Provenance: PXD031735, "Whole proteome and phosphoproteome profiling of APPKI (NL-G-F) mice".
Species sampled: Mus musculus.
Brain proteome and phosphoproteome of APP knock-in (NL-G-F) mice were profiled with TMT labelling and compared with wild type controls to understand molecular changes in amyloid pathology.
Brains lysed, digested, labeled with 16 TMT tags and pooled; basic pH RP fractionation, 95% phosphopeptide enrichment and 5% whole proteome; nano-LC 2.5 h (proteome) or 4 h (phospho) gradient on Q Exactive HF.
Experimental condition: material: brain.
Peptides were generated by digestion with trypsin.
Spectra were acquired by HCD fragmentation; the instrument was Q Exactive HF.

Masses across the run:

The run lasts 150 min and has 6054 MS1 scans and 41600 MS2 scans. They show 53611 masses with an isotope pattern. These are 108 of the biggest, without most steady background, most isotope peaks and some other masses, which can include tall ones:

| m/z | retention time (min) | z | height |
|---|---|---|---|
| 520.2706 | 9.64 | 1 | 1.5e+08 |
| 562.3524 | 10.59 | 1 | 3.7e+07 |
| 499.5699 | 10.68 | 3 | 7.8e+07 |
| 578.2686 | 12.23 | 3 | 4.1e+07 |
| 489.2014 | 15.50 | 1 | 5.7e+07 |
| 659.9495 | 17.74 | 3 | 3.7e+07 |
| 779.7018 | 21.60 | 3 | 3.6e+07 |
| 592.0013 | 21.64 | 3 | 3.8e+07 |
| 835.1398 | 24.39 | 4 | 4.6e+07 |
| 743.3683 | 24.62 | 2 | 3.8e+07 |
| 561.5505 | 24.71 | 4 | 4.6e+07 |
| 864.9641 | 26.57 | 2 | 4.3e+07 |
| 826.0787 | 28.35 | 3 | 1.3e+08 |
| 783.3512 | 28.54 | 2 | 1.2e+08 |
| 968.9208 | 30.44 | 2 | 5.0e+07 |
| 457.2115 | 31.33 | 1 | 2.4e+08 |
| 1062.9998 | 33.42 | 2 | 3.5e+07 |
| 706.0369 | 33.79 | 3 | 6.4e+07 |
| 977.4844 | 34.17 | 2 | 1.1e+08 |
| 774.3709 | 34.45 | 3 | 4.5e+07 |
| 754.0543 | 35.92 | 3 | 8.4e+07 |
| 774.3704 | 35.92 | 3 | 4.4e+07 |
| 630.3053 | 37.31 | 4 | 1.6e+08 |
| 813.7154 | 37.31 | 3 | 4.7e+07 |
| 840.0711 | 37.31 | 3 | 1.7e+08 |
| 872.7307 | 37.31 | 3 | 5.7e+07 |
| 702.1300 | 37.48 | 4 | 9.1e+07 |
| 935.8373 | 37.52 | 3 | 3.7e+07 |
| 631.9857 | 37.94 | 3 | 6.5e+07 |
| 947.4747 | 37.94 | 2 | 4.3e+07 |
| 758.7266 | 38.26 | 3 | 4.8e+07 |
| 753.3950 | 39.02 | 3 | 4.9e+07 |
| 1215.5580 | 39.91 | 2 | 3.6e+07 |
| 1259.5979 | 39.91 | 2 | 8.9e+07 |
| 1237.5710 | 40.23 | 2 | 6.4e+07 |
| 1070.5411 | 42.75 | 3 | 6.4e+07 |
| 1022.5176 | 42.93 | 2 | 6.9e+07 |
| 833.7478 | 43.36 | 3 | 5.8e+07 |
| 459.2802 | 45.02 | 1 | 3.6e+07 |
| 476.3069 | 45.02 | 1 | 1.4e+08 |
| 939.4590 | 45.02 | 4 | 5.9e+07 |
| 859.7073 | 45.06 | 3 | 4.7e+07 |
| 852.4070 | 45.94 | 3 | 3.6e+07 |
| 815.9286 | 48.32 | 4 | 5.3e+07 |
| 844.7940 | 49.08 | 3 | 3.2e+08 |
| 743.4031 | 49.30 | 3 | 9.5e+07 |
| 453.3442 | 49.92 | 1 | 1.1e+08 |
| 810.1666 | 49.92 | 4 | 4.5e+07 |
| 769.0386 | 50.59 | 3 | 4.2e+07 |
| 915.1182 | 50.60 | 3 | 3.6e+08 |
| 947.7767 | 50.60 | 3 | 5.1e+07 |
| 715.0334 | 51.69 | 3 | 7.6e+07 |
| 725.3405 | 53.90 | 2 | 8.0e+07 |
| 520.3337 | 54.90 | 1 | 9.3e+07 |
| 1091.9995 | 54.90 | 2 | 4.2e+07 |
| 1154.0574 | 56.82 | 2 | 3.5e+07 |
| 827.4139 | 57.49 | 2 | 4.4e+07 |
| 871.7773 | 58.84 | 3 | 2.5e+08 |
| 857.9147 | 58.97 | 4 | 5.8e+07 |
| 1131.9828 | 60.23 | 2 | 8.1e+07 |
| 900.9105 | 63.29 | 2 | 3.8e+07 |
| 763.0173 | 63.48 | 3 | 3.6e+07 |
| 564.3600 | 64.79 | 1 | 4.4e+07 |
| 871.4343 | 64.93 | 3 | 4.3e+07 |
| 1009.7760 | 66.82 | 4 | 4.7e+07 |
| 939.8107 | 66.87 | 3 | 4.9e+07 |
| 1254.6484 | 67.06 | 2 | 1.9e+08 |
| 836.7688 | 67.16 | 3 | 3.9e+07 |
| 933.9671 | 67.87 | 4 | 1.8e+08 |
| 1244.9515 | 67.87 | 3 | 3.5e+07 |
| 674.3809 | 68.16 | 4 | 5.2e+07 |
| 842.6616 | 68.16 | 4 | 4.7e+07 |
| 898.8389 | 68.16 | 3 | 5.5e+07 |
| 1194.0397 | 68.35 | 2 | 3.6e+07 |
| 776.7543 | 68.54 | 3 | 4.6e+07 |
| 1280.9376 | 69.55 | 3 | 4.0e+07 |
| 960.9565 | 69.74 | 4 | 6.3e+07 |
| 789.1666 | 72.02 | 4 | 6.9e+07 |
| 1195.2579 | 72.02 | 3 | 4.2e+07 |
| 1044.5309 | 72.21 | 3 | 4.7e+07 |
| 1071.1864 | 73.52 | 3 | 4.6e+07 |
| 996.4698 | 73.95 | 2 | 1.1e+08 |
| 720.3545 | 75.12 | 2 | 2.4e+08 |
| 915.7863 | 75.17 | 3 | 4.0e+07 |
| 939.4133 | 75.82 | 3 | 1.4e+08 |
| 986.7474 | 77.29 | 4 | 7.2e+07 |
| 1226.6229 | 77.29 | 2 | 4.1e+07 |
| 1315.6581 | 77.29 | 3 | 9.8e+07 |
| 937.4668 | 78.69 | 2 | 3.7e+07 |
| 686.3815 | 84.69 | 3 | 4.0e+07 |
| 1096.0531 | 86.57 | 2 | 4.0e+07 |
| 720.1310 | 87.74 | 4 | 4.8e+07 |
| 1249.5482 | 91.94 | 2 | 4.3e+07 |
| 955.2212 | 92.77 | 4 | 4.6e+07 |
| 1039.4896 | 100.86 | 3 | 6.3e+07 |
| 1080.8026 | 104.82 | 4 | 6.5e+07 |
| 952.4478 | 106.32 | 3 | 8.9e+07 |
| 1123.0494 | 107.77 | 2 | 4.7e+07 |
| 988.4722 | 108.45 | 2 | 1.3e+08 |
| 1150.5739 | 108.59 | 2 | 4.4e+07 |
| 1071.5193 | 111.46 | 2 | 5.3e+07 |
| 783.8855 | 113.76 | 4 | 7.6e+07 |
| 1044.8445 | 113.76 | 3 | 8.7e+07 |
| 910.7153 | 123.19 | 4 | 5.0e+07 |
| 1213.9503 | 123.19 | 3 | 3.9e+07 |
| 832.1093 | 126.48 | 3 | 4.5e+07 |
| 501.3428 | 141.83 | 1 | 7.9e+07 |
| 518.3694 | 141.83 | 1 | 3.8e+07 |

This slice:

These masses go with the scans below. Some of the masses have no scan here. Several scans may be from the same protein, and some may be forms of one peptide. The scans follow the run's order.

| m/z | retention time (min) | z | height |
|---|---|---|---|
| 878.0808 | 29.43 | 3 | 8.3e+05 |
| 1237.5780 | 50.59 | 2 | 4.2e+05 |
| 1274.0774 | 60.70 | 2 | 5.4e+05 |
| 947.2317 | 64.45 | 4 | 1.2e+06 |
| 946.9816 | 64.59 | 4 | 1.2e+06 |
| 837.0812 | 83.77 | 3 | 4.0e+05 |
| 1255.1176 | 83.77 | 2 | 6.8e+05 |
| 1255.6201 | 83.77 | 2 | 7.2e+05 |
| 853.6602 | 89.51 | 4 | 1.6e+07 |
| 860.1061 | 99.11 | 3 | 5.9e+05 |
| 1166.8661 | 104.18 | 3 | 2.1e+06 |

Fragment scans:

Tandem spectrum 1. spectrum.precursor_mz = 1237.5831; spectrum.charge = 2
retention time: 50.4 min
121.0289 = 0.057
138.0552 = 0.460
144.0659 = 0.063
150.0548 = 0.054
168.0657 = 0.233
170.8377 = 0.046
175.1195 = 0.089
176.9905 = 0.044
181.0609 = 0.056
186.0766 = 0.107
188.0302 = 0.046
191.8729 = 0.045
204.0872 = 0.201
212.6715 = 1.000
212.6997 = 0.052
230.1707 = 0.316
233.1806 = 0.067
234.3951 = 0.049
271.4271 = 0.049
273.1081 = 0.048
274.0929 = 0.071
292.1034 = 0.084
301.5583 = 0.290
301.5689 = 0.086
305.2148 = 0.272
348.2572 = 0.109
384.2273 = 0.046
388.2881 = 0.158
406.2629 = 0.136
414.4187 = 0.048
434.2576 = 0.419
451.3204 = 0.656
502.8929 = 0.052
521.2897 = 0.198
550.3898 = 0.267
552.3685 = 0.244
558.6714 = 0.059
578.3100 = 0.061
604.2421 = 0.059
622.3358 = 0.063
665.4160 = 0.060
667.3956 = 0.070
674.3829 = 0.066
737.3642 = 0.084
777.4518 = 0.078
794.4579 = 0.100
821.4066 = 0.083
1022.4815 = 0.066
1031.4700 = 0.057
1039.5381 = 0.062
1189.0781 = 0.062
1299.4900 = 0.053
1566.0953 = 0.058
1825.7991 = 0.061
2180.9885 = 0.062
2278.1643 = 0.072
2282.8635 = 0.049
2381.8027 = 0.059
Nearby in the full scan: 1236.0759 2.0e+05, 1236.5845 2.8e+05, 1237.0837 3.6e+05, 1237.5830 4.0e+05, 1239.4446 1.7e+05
Call: (+304.21)-ESTES(+79.97)SNTTIEDEDVK(+304.21) isolated at M+2 [0.55]; or (+304.21)-ESTESS(+79.97)NTTIEDEDVK(+304.21) isolated at M+2 [0.15]; or (+304.21)-ESTESSNT(+79.97)TIEDEDVK(+304.21) isolated at M+2 [0.05]; or (+304.21)-ESTESSNTT(+79.97)IEDEDVK(+304.21) isolated at M+2 [0.05]
Source protein: Calcium/calmodulin-dependent protein kinase type II subunit delta (Camk2d, Q6PHZ2)
Fragment annotation under the best match:
m/z 451.3204: y1
m/z 434.2576: b1
m/z 305.2148: intact tag
m/z 550.3898: y2
m/z 521.2897: b2
m/z 406.2629: a1
m/z 794.4579: y4
m/z 622.3358: b3
m/z 665.4160: y3

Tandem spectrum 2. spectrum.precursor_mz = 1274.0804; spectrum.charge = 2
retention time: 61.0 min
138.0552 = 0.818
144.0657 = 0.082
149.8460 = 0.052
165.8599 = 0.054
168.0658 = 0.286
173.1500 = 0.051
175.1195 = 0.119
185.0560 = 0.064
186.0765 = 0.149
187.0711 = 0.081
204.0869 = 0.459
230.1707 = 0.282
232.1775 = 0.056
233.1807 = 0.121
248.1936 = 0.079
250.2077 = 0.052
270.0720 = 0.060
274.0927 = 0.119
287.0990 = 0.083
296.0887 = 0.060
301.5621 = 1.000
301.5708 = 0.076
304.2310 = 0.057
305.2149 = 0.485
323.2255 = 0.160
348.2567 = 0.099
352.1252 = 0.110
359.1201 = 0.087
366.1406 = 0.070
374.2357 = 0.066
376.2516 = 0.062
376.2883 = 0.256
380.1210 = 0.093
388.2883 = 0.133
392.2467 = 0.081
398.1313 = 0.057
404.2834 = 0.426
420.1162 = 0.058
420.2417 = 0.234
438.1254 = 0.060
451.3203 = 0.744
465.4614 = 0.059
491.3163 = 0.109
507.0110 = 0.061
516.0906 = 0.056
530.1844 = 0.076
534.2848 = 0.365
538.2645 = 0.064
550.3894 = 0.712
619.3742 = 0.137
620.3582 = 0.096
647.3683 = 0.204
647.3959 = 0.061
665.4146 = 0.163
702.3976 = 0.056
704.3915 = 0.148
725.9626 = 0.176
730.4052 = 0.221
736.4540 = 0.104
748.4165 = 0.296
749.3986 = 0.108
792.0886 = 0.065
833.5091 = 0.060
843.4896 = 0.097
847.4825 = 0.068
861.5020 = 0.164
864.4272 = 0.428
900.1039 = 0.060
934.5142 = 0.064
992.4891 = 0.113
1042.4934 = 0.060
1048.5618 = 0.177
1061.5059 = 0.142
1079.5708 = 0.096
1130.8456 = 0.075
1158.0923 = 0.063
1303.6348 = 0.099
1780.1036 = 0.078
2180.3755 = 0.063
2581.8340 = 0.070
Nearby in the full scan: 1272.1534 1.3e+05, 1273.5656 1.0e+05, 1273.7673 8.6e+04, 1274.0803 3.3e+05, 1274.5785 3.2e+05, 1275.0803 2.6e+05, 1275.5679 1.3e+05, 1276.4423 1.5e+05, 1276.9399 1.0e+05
Call: (+304.21)-VSEEDQS(+79.97)LENS(+79.97)EADVK(+304.21) [0.99]
Source protein: ATP-binding cassette sub-family A member 2 (Abca2, P41234)
Fragment annotation:
m/z 451.3203: y1
m/z 550.3894: y2
m/z 305.2149: intact tag
m/z 864.4272: b5
m/z 404.2834: b1
m/z 376.2883: a1
m/z 1048.5618: y7-H3PO4
m/z 665.4146: y3
m/z 1061.5059: b7-H3PO4
m/z 992.4891: b6
m/z 491.3163: b2
m/z 749.3986: b4
m/z 736.4540: y4
m/z 1303.6348: b9-H3PO4
m/z 620.3582: b3
m/z 847.4825: y5-H2O
m/z 934.5142: y6-H3PO4

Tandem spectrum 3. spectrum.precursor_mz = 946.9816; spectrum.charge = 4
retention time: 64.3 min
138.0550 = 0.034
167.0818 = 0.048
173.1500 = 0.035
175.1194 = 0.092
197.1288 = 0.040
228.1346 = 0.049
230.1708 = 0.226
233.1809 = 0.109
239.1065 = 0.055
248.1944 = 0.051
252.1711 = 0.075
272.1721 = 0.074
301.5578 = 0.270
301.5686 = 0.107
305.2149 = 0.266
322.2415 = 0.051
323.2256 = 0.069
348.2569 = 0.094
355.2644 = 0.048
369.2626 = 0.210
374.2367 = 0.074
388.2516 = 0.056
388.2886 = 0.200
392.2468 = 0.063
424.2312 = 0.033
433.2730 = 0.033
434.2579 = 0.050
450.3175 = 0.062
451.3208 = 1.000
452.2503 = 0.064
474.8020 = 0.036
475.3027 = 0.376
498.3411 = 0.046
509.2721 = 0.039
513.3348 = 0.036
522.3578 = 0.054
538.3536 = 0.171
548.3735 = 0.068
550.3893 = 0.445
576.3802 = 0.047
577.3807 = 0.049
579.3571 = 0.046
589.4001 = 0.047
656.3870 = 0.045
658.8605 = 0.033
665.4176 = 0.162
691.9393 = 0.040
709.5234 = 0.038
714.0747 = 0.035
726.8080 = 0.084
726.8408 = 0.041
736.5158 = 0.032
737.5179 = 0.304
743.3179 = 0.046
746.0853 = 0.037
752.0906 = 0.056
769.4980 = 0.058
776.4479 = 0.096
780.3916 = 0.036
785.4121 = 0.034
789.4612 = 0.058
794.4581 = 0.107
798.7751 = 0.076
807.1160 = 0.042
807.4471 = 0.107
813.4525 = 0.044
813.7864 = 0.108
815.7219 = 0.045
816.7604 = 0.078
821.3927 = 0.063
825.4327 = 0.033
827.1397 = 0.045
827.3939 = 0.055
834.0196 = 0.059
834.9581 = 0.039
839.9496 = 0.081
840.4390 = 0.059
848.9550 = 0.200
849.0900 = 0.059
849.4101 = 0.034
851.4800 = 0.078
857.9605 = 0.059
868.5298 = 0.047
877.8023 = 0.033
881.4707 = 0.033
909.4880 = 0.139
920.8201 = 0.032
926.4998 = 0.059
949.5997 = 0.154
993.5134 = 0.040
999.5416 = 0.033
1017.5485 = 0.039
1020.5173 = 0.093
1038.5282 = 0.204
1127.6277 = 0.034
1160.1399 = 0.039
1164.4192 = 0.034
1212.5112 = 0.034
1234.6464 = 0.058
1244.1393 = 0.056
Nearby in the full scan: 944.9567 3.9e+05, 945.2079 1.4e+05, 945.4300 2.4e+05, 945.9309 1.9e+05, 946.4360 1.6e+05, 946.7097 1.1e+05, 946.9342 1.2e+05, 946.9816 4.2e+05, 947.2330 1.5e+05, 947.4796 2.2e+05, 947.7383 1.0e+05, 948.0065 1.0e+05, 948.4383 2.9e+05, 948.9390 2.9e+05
Call: (+304.21)-K(+304.21)PDGVK(+304.21)ES(+79.97)TESSNTT(+79.97)IEDEDVK(+304.21) [0.35]; or (+304.21)-K(+304.21)PDGVK(+304.21)ES(+79.97)TESSNT(+79.97)TIEDEDVK(+304.21) [0.10]; or (+304.21)-K(+304.21)PDGVK(+304.21)ES(+79.97)TES(+79.97)SNTTIEDEDVK(+304.21) [0.10]; or (+304.21)-K(+304.21)PDGVK(+304.21)ES(+79.97)TESS(+79.97)NTTIEDEDVK(+304.21) [0.10]
Source protein: Calcium/calmodulin-dependent protein kinase type II subunit delta (Camk2d, Q6PHZ2), if the peptide is right
Fragment annotation under the best match:
m/z 451.3208: y1
m/z 550.3893: y2
m/z 475.3027: b3++
m/z 737.5179: b1
m/z 305.2149: intact tag
m/z 369.2626: b1++
m/z 1038.5282: y6
m/z 665.4176: y3
m/z 949.5997: b3
m/z 909.4880: y5
m/z 794.4581: y4
m/z 776.4479: y4-H2O
m/z 1020.5173: y6-H2O
m/z 834.0196: b7++
m/z 1234.6464: y8-H3PO4
m/z 769.4980: b6++
m/z 868.5298: b8-H3PO4++
m/z 589.4001: int. GVK(+304.21)
m/z 709.5234: a1
m/z 513.3348: b6+++
m/z 1127.6277: b13-H3PO4++

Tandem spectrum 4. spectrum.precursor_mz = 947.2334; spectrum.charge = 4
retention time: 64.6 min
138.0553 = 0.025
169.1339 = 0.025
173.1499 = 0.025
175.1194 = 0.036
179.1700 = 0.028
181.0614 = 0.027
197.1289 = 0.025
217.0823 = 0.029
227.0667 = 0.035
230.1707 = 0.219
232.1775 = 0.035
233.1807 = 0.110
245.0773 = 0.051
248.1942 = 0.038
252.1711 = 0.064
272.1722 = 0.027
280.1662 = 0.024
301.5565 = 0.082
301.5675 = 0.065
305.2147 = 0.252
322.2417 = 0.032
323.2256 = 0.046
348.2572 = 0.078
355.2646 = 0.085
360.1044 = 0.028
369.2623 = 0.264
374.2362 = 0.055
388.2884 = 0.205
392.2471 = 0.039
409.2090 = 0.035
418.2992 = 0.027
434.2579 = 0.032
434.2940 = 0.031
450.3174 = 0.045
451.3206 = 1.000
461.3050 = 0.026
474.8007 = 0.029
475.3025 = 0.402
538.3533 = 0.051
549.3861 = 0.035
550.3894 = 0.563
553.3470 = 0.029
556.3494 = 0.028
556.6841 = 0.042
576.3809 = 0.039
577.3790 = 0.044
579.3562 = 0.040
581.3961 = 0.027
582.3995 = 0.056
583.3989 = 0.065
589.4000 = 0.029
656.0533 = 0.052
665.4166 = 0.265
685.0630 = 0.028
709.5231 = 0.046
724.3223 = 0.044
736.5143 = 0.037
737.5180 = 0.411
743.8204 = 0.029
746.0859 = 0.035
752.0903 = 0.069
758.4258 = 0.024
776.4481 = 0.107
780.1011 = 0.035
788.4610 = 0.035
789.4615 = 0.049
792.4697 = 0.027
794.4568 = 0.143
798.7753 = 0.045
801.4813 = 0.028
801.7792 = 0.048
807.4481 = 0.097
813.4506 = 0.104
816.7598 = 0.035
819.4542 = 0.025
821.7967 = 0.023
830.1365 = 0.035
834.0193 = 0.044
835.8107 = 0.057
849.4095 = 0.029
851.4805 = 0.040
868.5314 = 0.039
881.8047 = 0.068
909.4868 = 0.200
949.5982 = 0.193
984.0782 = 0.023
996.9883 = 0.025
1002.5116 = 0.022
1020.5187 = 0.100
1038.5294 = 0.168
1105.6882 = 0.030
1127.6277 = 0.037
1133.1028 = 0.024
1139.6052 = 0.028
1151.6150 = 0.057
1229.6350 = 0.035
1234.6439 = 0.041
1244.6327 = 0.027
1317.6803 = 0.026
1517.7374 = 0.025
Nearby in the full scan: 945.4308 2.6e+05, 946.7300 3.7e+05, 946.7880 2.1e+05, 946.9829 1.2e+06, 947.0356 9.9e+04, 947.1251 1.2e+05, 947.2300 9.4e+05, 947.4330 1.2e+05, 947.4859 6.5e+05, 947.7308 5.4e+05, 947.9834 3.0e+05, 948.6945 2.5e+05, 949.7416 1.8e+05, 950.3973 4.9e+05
Call: (+304.21)-K(+304.21)PDGVK(+304.21)ES(+79.97)TESSNTT(+79.97)IEDEDVK(+304.21) isolated at M+1 [0.30]; or (+304.21)-K(+304.21)PDGVK(+304.21)ES(+79.97)TESSNT(+79.97)TIEDEDVK(+304.21) isolated at M+1 [0.10]; or (+304.21)-K(+304.21)PDGVK(+304.21)ESTES(+79.97)SNTT(+79.97)IEDEDVK(+304.21) isolated at M+1 [0.10]; or (+304.21)-K(+304.21)PDGVK(+304.21)ES(+79.97)TES(+79.97)SNTTIEDEDVK(+304.21) isolated at M+1 [0.10]
Source protein: Calcium/calmodulin-dependent protein kinase type II subunit delta (Camk2d, Q6PHZ2), if the peptide is right
Fragment annotation under the best match:
m/z 451.3206: y1
m/z 550.3894: y2
m/z 737.5180: b1
m/z 475.3025: b3++
m/z 665.4166: y3
m/z 369.2623: b1++
m/z 305.2147: intact tag
m/z 909.4868: y5
m/z 949.5982: b3
m/z 1038.5294: y6
m/z 794.4568: y4
m/z 776.4481: y4-H2O
m/z 1020.5187: y6-H2O
m/z 1151.6150: y7
m/z 245.0773: int. ED
m/z 709.5231: a1
m/z 834.0193: b7++
m/z 556.6841: b7+++ M+1
m/z 1234.6439: y8-H3PO4
m/z 868.5314: b8-H3PO4++
m/z 1127.6277: b13-H3PO4++
m/z 227.0667: int. ED-H2O
m/z 434.2940: y1-NH3
m/z 1105.6882: b5
m/z 589.4000: int. GVK(+304.21)
m/z 553.3470: b5++
m/z 217.0823: int. ES
m/z 556.3494: b7+++
m/z 801.4813: int. PDGVK(+304.21)
m/z 360.1044: int. DED

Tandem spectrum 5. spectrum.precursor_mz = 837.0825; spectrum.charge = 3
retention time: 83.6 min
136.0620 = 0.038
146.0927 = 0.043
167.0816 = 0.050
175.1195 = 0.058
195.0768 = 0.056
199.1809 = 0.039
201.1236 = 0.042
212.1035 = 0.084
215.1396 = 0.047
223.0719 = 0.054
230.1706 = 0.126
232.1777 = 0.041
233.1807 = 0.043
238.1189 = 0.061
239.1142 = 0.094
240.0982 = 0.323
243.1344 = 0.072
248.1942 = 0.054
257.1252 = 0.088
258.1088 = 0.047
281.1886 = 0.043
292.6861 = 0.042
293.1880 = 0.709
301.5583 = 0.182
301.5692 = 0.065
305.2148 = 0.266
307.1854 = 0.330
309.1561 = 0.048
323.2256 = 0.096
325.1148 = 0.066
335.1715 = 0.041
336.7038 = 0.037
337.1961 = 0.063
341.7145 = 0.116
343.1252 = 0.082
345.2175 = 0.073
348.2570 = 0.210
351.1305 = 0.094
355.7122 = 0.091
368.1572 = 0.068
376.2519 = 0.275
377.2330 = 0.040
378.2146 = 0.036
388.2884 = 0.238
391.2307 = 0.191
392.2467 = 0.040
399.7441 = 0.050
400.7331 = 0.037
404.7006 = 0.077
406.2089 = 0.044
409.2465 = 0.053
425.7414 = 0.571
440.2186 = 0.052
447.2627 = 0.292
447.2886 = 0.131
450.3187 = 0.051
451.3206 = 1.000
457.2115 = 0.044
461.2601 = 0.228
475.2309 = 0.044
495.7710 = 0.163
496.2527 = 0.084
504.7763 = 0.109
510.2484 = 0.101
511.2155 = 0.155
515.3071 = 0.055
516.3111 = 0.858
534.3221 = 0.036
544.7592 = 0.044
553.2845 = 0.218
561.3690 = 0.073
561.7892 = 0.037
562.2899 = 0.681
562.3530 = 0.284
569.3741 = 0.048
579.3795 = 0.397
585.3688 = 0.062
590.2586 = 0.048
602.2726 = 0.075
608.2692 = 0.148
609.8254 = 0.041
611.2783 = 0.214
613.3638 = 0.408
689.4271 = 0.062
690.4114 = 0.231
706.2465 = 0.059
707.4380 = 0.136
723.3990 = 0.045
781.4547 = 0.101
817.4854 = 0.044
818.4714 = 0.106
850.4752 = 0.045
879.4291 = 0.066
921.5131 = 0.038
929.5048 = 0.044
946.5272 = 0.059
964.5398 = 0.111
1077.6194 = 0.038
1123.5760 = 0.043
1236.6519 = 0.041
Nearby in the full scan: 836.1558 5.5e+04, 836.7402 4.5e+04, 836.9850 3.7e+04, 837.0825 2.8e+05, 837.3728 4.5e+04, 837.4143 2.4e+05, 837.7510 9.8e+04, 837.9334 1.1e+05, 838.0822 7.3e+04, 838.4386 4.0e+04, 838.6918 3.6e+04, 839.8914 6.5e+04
Call: (+304.21)-AAS(+79.97)PPAS(+79.97)ASDLIEQQQK(+304.21) [0.75]; or (+304.21)-AAS(+79.97)PPASAS(+79.97)DLIEQQQK(+304.21) [0.20]
Source protein: Striatin-interacting protein 1 (Strip1, Q8C079)
Fragment annotation under the best match:
m/z 451.3206: y1
m/z 516.3111: b3-H3PO4
m/z 613.3638: b4-H3PO4
m/z 579.3795: y2
m/z 562.3530: y2-NH3
m/z 376.2519: b1
m/z 305.2148: intact tag
m/z 690.4114: y3-NH3
m/z 348.2570: a1
m/z 707.4380: y3
m/z 447.2886: b2
m/z 964.5398: y5
m/z 818.4714: y4-NH3
m/z 781.4547: b6-H3PO4
m/z 561.3690: y2-H2O
m/z 879.4291: b6
m/z 689.4271: y3-H2O
m/z 946.5272: y5-H2O
m/z 723.3990: y10-H2O++
m/z 817.4854: y4-H2O
m/z 1077.6194: y6

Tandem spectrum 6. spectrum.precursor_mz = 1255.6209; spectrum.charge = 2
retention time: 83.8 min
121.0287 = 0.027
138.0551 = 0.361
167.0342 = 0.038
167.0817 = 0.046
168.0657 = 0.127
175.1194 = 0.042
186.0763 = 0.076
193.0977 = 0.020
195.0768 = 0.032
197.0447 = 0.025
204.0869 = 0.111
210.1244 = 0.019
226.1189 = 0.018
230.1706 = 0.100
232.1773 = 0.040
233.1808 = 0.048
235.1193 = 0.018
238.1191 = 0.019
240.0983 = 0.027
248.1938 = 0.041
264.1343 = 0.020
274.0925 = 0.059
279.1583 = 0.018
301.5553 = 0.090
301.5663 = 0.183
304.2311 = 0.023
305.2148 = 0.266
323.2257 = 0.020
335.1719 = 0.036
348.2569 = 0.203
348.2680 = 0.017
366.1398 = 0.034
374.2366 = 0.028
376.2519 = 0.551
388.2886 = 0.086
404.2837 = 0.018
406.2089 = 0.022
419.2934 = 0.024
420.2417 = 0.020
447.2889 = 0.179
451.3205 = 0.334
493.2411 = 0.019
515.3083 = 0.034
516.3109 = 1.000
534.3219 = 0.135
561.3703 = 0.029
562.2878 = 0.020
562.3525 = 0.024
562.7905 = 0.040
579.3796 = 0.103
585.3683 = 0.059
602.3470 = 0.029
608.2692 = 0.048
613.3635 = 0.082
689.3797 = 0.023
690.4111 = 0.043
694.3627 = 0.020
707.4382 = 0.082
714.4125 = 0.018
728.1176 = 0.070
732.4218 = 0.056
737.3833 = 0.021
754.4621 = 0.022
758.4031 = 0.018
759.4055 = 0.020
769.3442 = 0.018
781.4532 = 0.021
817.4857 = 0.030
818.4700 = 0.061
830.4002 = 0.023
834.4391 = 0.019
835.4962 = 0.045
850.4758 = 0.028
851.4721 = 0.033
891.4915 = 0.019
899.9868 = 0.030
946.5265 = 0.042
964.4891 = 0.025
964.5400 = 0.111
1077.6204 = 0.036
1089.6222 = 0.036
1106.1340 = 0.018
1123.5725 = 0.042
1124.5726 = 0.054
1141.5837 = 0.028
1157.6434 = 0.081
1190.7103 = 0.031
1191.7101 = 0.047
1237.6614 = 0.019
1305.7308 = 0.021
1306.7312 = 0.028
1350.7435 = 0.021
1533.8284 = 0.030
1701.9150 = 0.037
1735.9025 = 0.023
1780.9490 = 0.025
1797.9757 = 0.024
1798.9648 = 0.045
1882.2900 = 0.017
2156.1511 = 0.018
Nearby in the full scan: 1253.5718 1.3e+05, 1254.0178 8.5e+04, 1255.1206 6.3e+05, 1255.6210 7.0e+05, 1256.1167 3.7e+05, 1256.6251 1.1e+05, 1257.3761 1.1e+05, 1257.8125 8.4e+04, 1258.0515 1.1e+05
Call: (+304.21)-AAS(+79.97)PPASAS(+79.97)DLIEQQQK(+304.21) isolated at M+1 [0.50]; or (+304.21)-AAS(+79.97)PPAS(+79.97)ASDLIEQQQK(+304.21) isolated at M+1 [0.45]
Source protein: Striatin-interacting protein 1 (Strip1, Q8C079)
Fragment annotation under the best match:
m/z 516.3109: b3-H3PO4
m/z 376.2519: b1
m/z 451.3205: y1
m/z 305.2148: intact tag
m/z 348.2569: a1
m/z 447.2889: b2
m/z 964.5400: y5
m/z 579.3796: y2
m/z 613.3635: b4-H3PO4
m/z 707.4382: y3
m/z 818.4700: y4-NH3
m/z 1191.7101: y7 M+1
m/z 1798.9648: y14-H3PO4 M+1
m/z 835.4962: y4
m/z 690.4111: y3-NH3
m/z 946.5265: y5-H2O
m/z 1077.6204: y6
m/z 1190.7103: y7
m/z 817.4857: y4-H2O
m/z 561.3703: y2-H2O
m/z 1306.7312: y8 M+1
m/z 1797.9757: y14-H3PO4
m/z 562.3525: y2-NH3
m/z 419.2934: a2
m/z 781.4532: b6-H3PO4
m/z 1305.7308: y8

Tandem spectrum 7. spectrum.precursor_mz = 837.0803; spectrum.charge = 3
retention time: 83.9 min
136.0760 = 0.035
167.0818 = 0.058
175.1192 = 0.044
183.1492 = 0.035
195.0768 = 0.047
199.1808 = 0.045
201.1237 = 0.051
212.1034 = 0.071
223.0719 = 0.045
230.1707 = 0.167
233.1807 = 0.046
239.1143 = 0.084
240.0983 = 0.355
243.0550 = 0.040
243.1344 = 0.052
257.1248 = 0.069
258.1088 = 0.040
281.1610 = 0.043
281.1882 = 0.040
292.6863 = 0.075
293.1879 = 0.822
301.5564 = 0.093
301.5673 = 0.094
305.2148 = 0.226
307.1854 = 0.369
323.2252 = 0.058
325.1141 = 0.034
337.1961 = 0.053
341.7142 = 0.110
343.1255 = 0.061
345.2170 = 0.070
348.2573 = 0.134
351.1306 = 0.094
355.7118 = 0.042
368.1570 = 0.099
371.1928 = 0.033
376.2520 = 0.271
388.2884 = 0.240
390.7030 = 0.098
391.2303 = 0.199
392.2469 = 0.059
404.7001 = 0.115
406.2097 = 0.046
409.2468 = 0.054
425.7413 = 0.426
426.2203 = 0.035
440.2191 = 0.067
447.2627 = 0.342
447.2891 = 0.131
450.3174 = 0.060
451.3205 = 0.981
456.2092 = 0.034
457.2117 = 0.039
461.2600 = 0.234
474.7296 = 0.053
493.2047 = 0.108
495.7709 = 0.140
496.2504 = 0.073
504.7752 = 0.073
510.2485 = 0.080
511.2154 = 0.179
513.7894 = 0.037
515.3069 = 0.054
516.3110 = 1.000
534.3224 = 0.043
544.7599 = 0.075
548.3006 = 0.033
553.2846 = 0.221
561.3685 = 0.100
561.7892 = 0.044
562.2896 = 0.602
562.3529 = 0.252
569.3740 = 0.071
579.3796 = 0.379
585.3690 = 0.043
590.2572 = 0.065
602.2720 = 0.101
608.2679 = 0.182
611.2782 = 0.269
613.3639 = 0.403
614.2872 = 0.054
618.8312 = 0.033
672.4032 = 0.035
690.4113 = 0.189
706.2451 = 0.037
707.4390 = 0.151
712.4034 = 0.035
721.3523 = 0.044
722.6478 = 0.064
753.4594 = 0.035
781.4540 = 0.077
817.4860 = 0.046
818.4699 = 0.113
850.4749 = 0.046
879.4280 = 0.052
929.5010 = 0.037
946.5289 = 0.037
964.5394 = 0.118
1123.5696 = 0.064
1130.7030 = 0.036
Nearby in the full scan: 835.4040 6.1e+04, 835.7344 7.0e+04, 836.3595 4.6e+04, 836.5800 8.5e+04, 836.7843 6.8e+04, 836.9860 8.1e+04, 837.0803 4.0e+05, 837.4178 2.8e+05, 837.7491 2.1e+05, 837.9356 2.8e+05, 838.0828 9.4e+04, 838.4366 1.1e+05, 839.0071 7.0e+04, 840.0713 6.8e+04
Call: (+304.21)-AAS(+79.97)PPAS(+79.97)ASDLIEQQQK(+304.21) [0.98]
Source protein: Striatin-interacting protein 1 (Strip1, Q8C079)
Fragment annotation:
m/z 516.3110: b3-H3PO4
m/z 451.3205: y1
m/z 613.3639: b4-H3PO4
m/z 579.3796: y2
m/z 376.2520: b1
m/z 562.3529: y2-NH3
m/z 305.2148: intact tag
m/z 690.4113: y3-NH3
m/z 707.4390: y3
m/z 348.2573: a1
m/z 447.2891: b2
m/z 964.5394: y5
m/z 818.4699: y4-NH3
m/z 561.3685: y2-H2O
m/z 781.4540: b6-H3PO4
m/z 614.2872: b3
m/z 879.4280: b6
m/z 817.4860: y4-H2O
m/z 946.5289: y5-H2O
m/z 371.1928: int. IEQ

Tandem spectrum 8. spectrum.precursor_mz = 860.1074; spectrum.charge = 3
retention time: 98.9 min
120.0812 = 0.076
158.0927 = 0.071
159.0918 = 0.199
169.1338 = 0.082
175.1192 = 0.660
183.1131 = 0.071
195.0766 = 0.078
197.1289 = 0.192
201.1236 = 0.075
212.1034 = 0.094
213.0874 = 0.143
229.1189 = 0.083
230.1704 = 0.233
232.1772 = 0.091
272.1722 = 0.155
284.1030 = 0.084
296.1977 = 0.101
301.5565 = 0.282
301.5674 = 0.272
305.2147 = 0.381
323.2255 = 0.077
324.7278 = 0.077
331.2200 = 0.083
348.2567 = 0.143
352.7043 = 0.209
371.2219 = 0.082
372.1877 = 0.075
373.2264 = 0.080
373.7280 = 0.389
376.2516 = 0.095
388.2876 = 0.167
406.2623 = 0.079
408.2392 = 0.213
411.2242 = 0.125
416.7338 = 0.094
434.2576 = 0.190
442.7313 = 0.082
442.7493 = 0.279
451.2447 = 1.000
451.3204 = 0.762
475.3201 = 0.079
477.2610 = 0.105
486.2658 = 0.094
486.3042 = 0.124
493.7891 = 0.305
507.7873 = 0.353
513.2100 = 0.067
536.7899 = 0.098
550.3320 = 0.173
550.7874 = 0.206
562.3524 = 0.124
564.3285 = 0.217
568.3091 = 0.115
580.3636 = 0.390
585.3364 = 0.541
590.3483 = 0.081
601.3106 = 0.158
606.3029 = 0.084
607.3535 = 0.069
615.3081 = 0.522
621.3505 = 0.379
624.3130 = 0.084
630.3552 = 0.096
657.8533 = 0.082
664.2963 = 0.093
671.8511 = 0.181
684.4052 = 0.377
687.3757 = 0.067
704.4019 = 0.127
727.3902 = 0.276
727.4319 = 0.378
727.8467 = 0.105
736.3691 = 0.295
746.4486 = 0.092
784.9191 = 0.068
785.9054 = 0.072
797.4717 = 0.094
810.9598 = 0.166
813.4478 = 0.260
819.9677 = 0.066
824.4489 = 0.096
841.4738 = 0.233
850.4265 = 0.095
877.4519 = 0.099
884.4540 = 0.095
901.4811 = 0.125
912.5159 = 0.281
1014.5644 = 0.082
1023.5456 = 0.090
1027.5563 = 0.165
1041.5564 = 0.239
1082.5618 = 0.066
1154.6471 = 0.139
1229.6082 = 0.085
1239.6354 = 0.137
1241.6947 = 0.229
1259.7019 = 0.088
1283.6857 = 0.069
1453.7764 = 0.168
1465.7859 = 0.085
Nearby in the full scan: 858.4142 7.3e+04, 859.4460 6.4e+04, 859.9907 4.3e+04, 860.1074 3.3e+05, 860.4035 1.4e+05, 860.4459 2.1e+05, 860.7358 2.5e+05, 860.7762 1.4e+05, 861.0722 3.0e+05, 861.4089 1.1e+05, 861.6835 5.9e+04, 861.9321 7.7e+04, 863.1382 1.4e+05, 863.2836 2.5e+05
Call: (+304.21)-ENRQS(+79.97)IINPDWNFEK(+304.21) [0.99]
Source protein: Vesicle-fusing ATPase (Nsf, P46460)
Fragment annotation:
m/z 451.2447: b5-H3PO4++
m/z 451.3204: y1
m/z 580.3636: y2
m/z 305.2147: intact tag
m/z 621.3505: b8-H3PO4++
m/z 727.4319: y3
m/z 507.7873: b6-H3PO4++
m/z 727.3902: b10-H3PO4++
m/z 841.4738: y4
m/z 1241.6947: b8-H3PO4
m/z 564.3285: b7-H3PO4++
m/z 352.7043: b3++
m/z 159.0918: imm. W
m/z 434.2576: b1
m/z 1453.7764: b10-H3PO4
m/z 1027.5563: y5
m/z 1239.6354: y7
m/z 704.4019: b3
m/z 901.4811: b5-H3PO4
m/z 562.3524: y2-H2O
m/z 877.4519: b12-H3PO4++
m/z 824.4489: y4-NH3
m/z 416.7338: b4++
m/z 1014.5644: b6-H3PO4
m/z 406.2623: a1
m/z 120.0812: imm. F
m/z 513.2100: int. NPDW
m/z 687.3757: b3-NH3

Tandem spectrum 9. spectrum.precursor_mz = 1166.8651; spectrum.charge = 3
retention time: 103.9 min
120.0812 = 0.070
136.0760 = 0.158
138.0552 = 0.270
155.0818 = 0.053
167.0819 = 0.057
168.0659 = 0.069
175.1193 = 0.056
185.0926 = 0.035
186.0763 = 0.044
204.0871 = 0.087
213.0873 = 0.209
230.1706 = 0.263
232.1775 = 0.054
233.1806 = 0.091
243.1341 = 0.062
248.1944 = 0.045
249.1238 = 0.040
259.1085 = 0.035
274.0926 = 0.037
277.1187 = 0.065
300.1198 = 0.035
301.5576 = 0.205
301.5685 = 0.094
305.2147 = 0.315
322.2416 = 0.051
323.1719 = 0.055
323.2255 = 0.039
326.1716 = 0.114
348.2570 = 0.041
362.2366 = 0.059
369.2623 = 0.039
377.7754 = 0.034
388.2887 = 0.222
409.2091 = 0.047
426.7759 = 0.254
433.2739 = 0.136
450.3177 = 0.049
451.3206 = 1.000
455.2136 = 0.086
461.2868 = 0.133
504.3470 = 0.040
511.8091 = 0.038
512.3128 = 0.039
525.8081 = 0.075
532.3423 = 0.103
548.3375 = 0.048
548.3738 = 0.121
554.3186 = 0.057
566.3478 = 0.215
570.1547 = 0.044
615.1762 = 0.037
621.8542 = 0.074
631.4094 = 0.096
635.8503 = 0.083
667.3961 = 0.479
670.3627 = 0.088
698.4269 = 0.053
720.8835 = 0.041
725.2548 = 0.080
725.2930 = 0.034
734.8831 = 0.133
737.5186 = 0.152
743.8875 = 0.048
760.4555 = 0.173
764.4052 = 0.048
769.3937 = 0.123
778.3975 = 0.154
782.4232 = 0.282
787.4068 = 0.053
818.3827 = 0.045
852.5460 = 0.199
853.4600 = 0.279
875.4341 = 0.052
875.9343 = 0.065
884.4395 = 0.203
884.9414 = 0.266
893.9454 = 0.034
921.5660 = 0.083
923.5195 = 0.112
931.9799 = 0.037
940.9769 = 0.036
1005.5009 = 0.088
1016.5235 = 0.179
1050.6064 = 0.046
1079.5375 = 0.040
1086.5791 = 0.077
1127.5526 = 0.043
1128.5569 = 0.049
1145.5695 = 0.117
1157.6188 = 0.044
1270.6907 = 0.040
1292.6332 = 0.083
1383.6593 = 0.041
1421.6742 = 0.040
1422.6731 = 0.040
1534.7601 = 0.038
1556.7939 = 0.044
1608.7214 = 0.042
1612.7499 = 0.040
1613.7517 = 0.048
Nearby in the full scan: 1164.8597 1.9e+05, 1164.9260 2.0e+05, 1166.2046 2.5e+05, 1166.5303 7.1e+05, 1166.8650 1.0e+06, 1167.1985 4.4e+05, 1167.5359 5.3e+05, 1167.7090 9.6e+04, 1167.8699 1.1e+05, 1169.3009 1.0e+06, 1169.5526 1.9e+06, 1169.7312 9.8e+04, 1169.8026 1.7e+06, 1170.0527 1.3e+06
Call: (+304.21)-K(+304.21)DS(+79.97)EGYSES(+79.97)PDLEFEYADTDK(+304.21) isolated at M+1 [0.95]
Source protein: Striatin-interacting protein 1 (Strip1, Q8C079)
Fragment annotation:
m/z 451.3206: y1
m/z 667.3961: y3
m/z 305.2147: intact tag
m/z 782.4232: y4
m/z 853.4600: y5
m/z 426.7759: b2++
m/z 566.3478: y2
m/z 213.0873: int. PD
m/z 852.5460: b2
m/z 1016.5235: y6
m/z 136.0760: imm. Y
m/z 737.5186: b1
m/z 461.2868: b3-H3PO4++
m/z 1145.5695: y7
m/z 326.1716: int. PDL
m/z 455.2136: int. PDLE
m/z 1292.6332: y8
m/z 635.8503: b6-H3PO4++
m/z 921.5660: b3-H3PO4
m/z 525.8081: b4-H3PO4++
m/z 120.0812: imm. F
m/z 277.1187: int. EF
m/z 243.1341: int. LE
m/z 554.3186: b5-H3PO4++
m/z 1128.5569: y7-H2O M+1
m/z 764.4052: y4-H2O
m/z 743.8875: b8-H3PO4++
m/z 548.3375: y2-H2O
m/z 1050.6064: b4-H3PO4
m/z 1127.5526: y7-H2O
m/z 249.1238: int. EF-CO
m/z 1421.6742: y9
m/z 1422.6731: y9 M+1
m/z 1270.6907: b6-H3PO4
m/z 369.2623: b1++
m/z 1534.7601: y10
m/z 185.0926: int. PD-CO
m/z 259.1085: int. EF-H2O

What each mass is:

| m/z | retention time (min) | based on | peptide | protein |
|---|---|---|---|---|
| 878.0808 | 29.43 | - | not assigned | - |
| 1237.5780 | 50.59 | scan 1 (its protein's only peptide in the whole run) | (+304.21)-ESTES(+79.97)SNTTIEDEDVK(+304.21) isolated at M+2 (site uncertain) | Camk2d (rests on one peptide) |
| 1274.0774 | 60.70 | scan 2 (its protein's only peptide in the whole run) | (+304.21)-VSEEDQS(+79.97)LENS(+79.97)EADVK(+304.21) | Abca2 (rests on one peptide) |
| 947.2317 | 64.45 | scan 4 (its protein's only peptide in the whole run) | (+304.21)-K(+304.21)PDGVK(+304.21)ES(+79.97)TESSNTT(+79.97)IEDEDVK(+304.21) isolated at M+1 (only a guess) | Camk2d, if the peptide is right (rests on one peptide) |
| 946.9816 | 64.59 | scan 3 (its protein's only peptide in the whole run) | (+304.21)-K(+304.21)PDGVK(+304.21)ES(+79.97)TESSNTT(+79.97)IEDEDVK(+304.21) (only a guess) | Camk2d, if the peptide is right (rests on one peptide) |
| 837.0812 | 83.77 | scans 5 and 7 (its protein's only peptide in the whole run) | (+304.21)-AAS(+79.97)PPAS(+79.97)ASDLIEQQQK(+304.21) | Strip1 (rests on one peptide) |
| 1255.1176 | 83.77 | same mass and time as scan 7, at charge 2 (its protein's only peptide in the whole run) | (+304.21)-AAS(+79.97)PPAS(+79.97)ASDLIEQQQK(+304.21) | Strip1 (rests on one peptide) |
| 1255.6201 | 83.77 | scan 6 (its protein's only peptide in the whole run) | (+304.21)-AAS(+79.97)PPASAS(+79.97)DLIEQQQK(+304.21) isolated at M+1 (site uncertain) | Strip1 (rests on one peptide) |
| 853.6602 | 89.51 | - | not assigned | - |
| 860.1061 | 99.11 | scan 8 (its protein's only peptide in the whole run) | (+304.21)-ENRQS(+79.97)IINPDWNFEK(+304.21) | Nsf (rests on one peptide) |
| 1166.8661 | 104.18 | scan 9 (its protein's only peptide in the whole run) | (+304.21)-K(+304.21)DS(+79.97)EGYSES(+79.97)PDLEFEYADTDK(+304.21) isolated at M+1 | Strip1 (rests on one peptide) |

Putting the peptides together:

- Scans 5, 6, 7 and 9: 2 peptides of Striatin-interacting protein 1 (Strip1, Q8C079). These scans cover residues 57-77 and 333-349 of its 837 residues.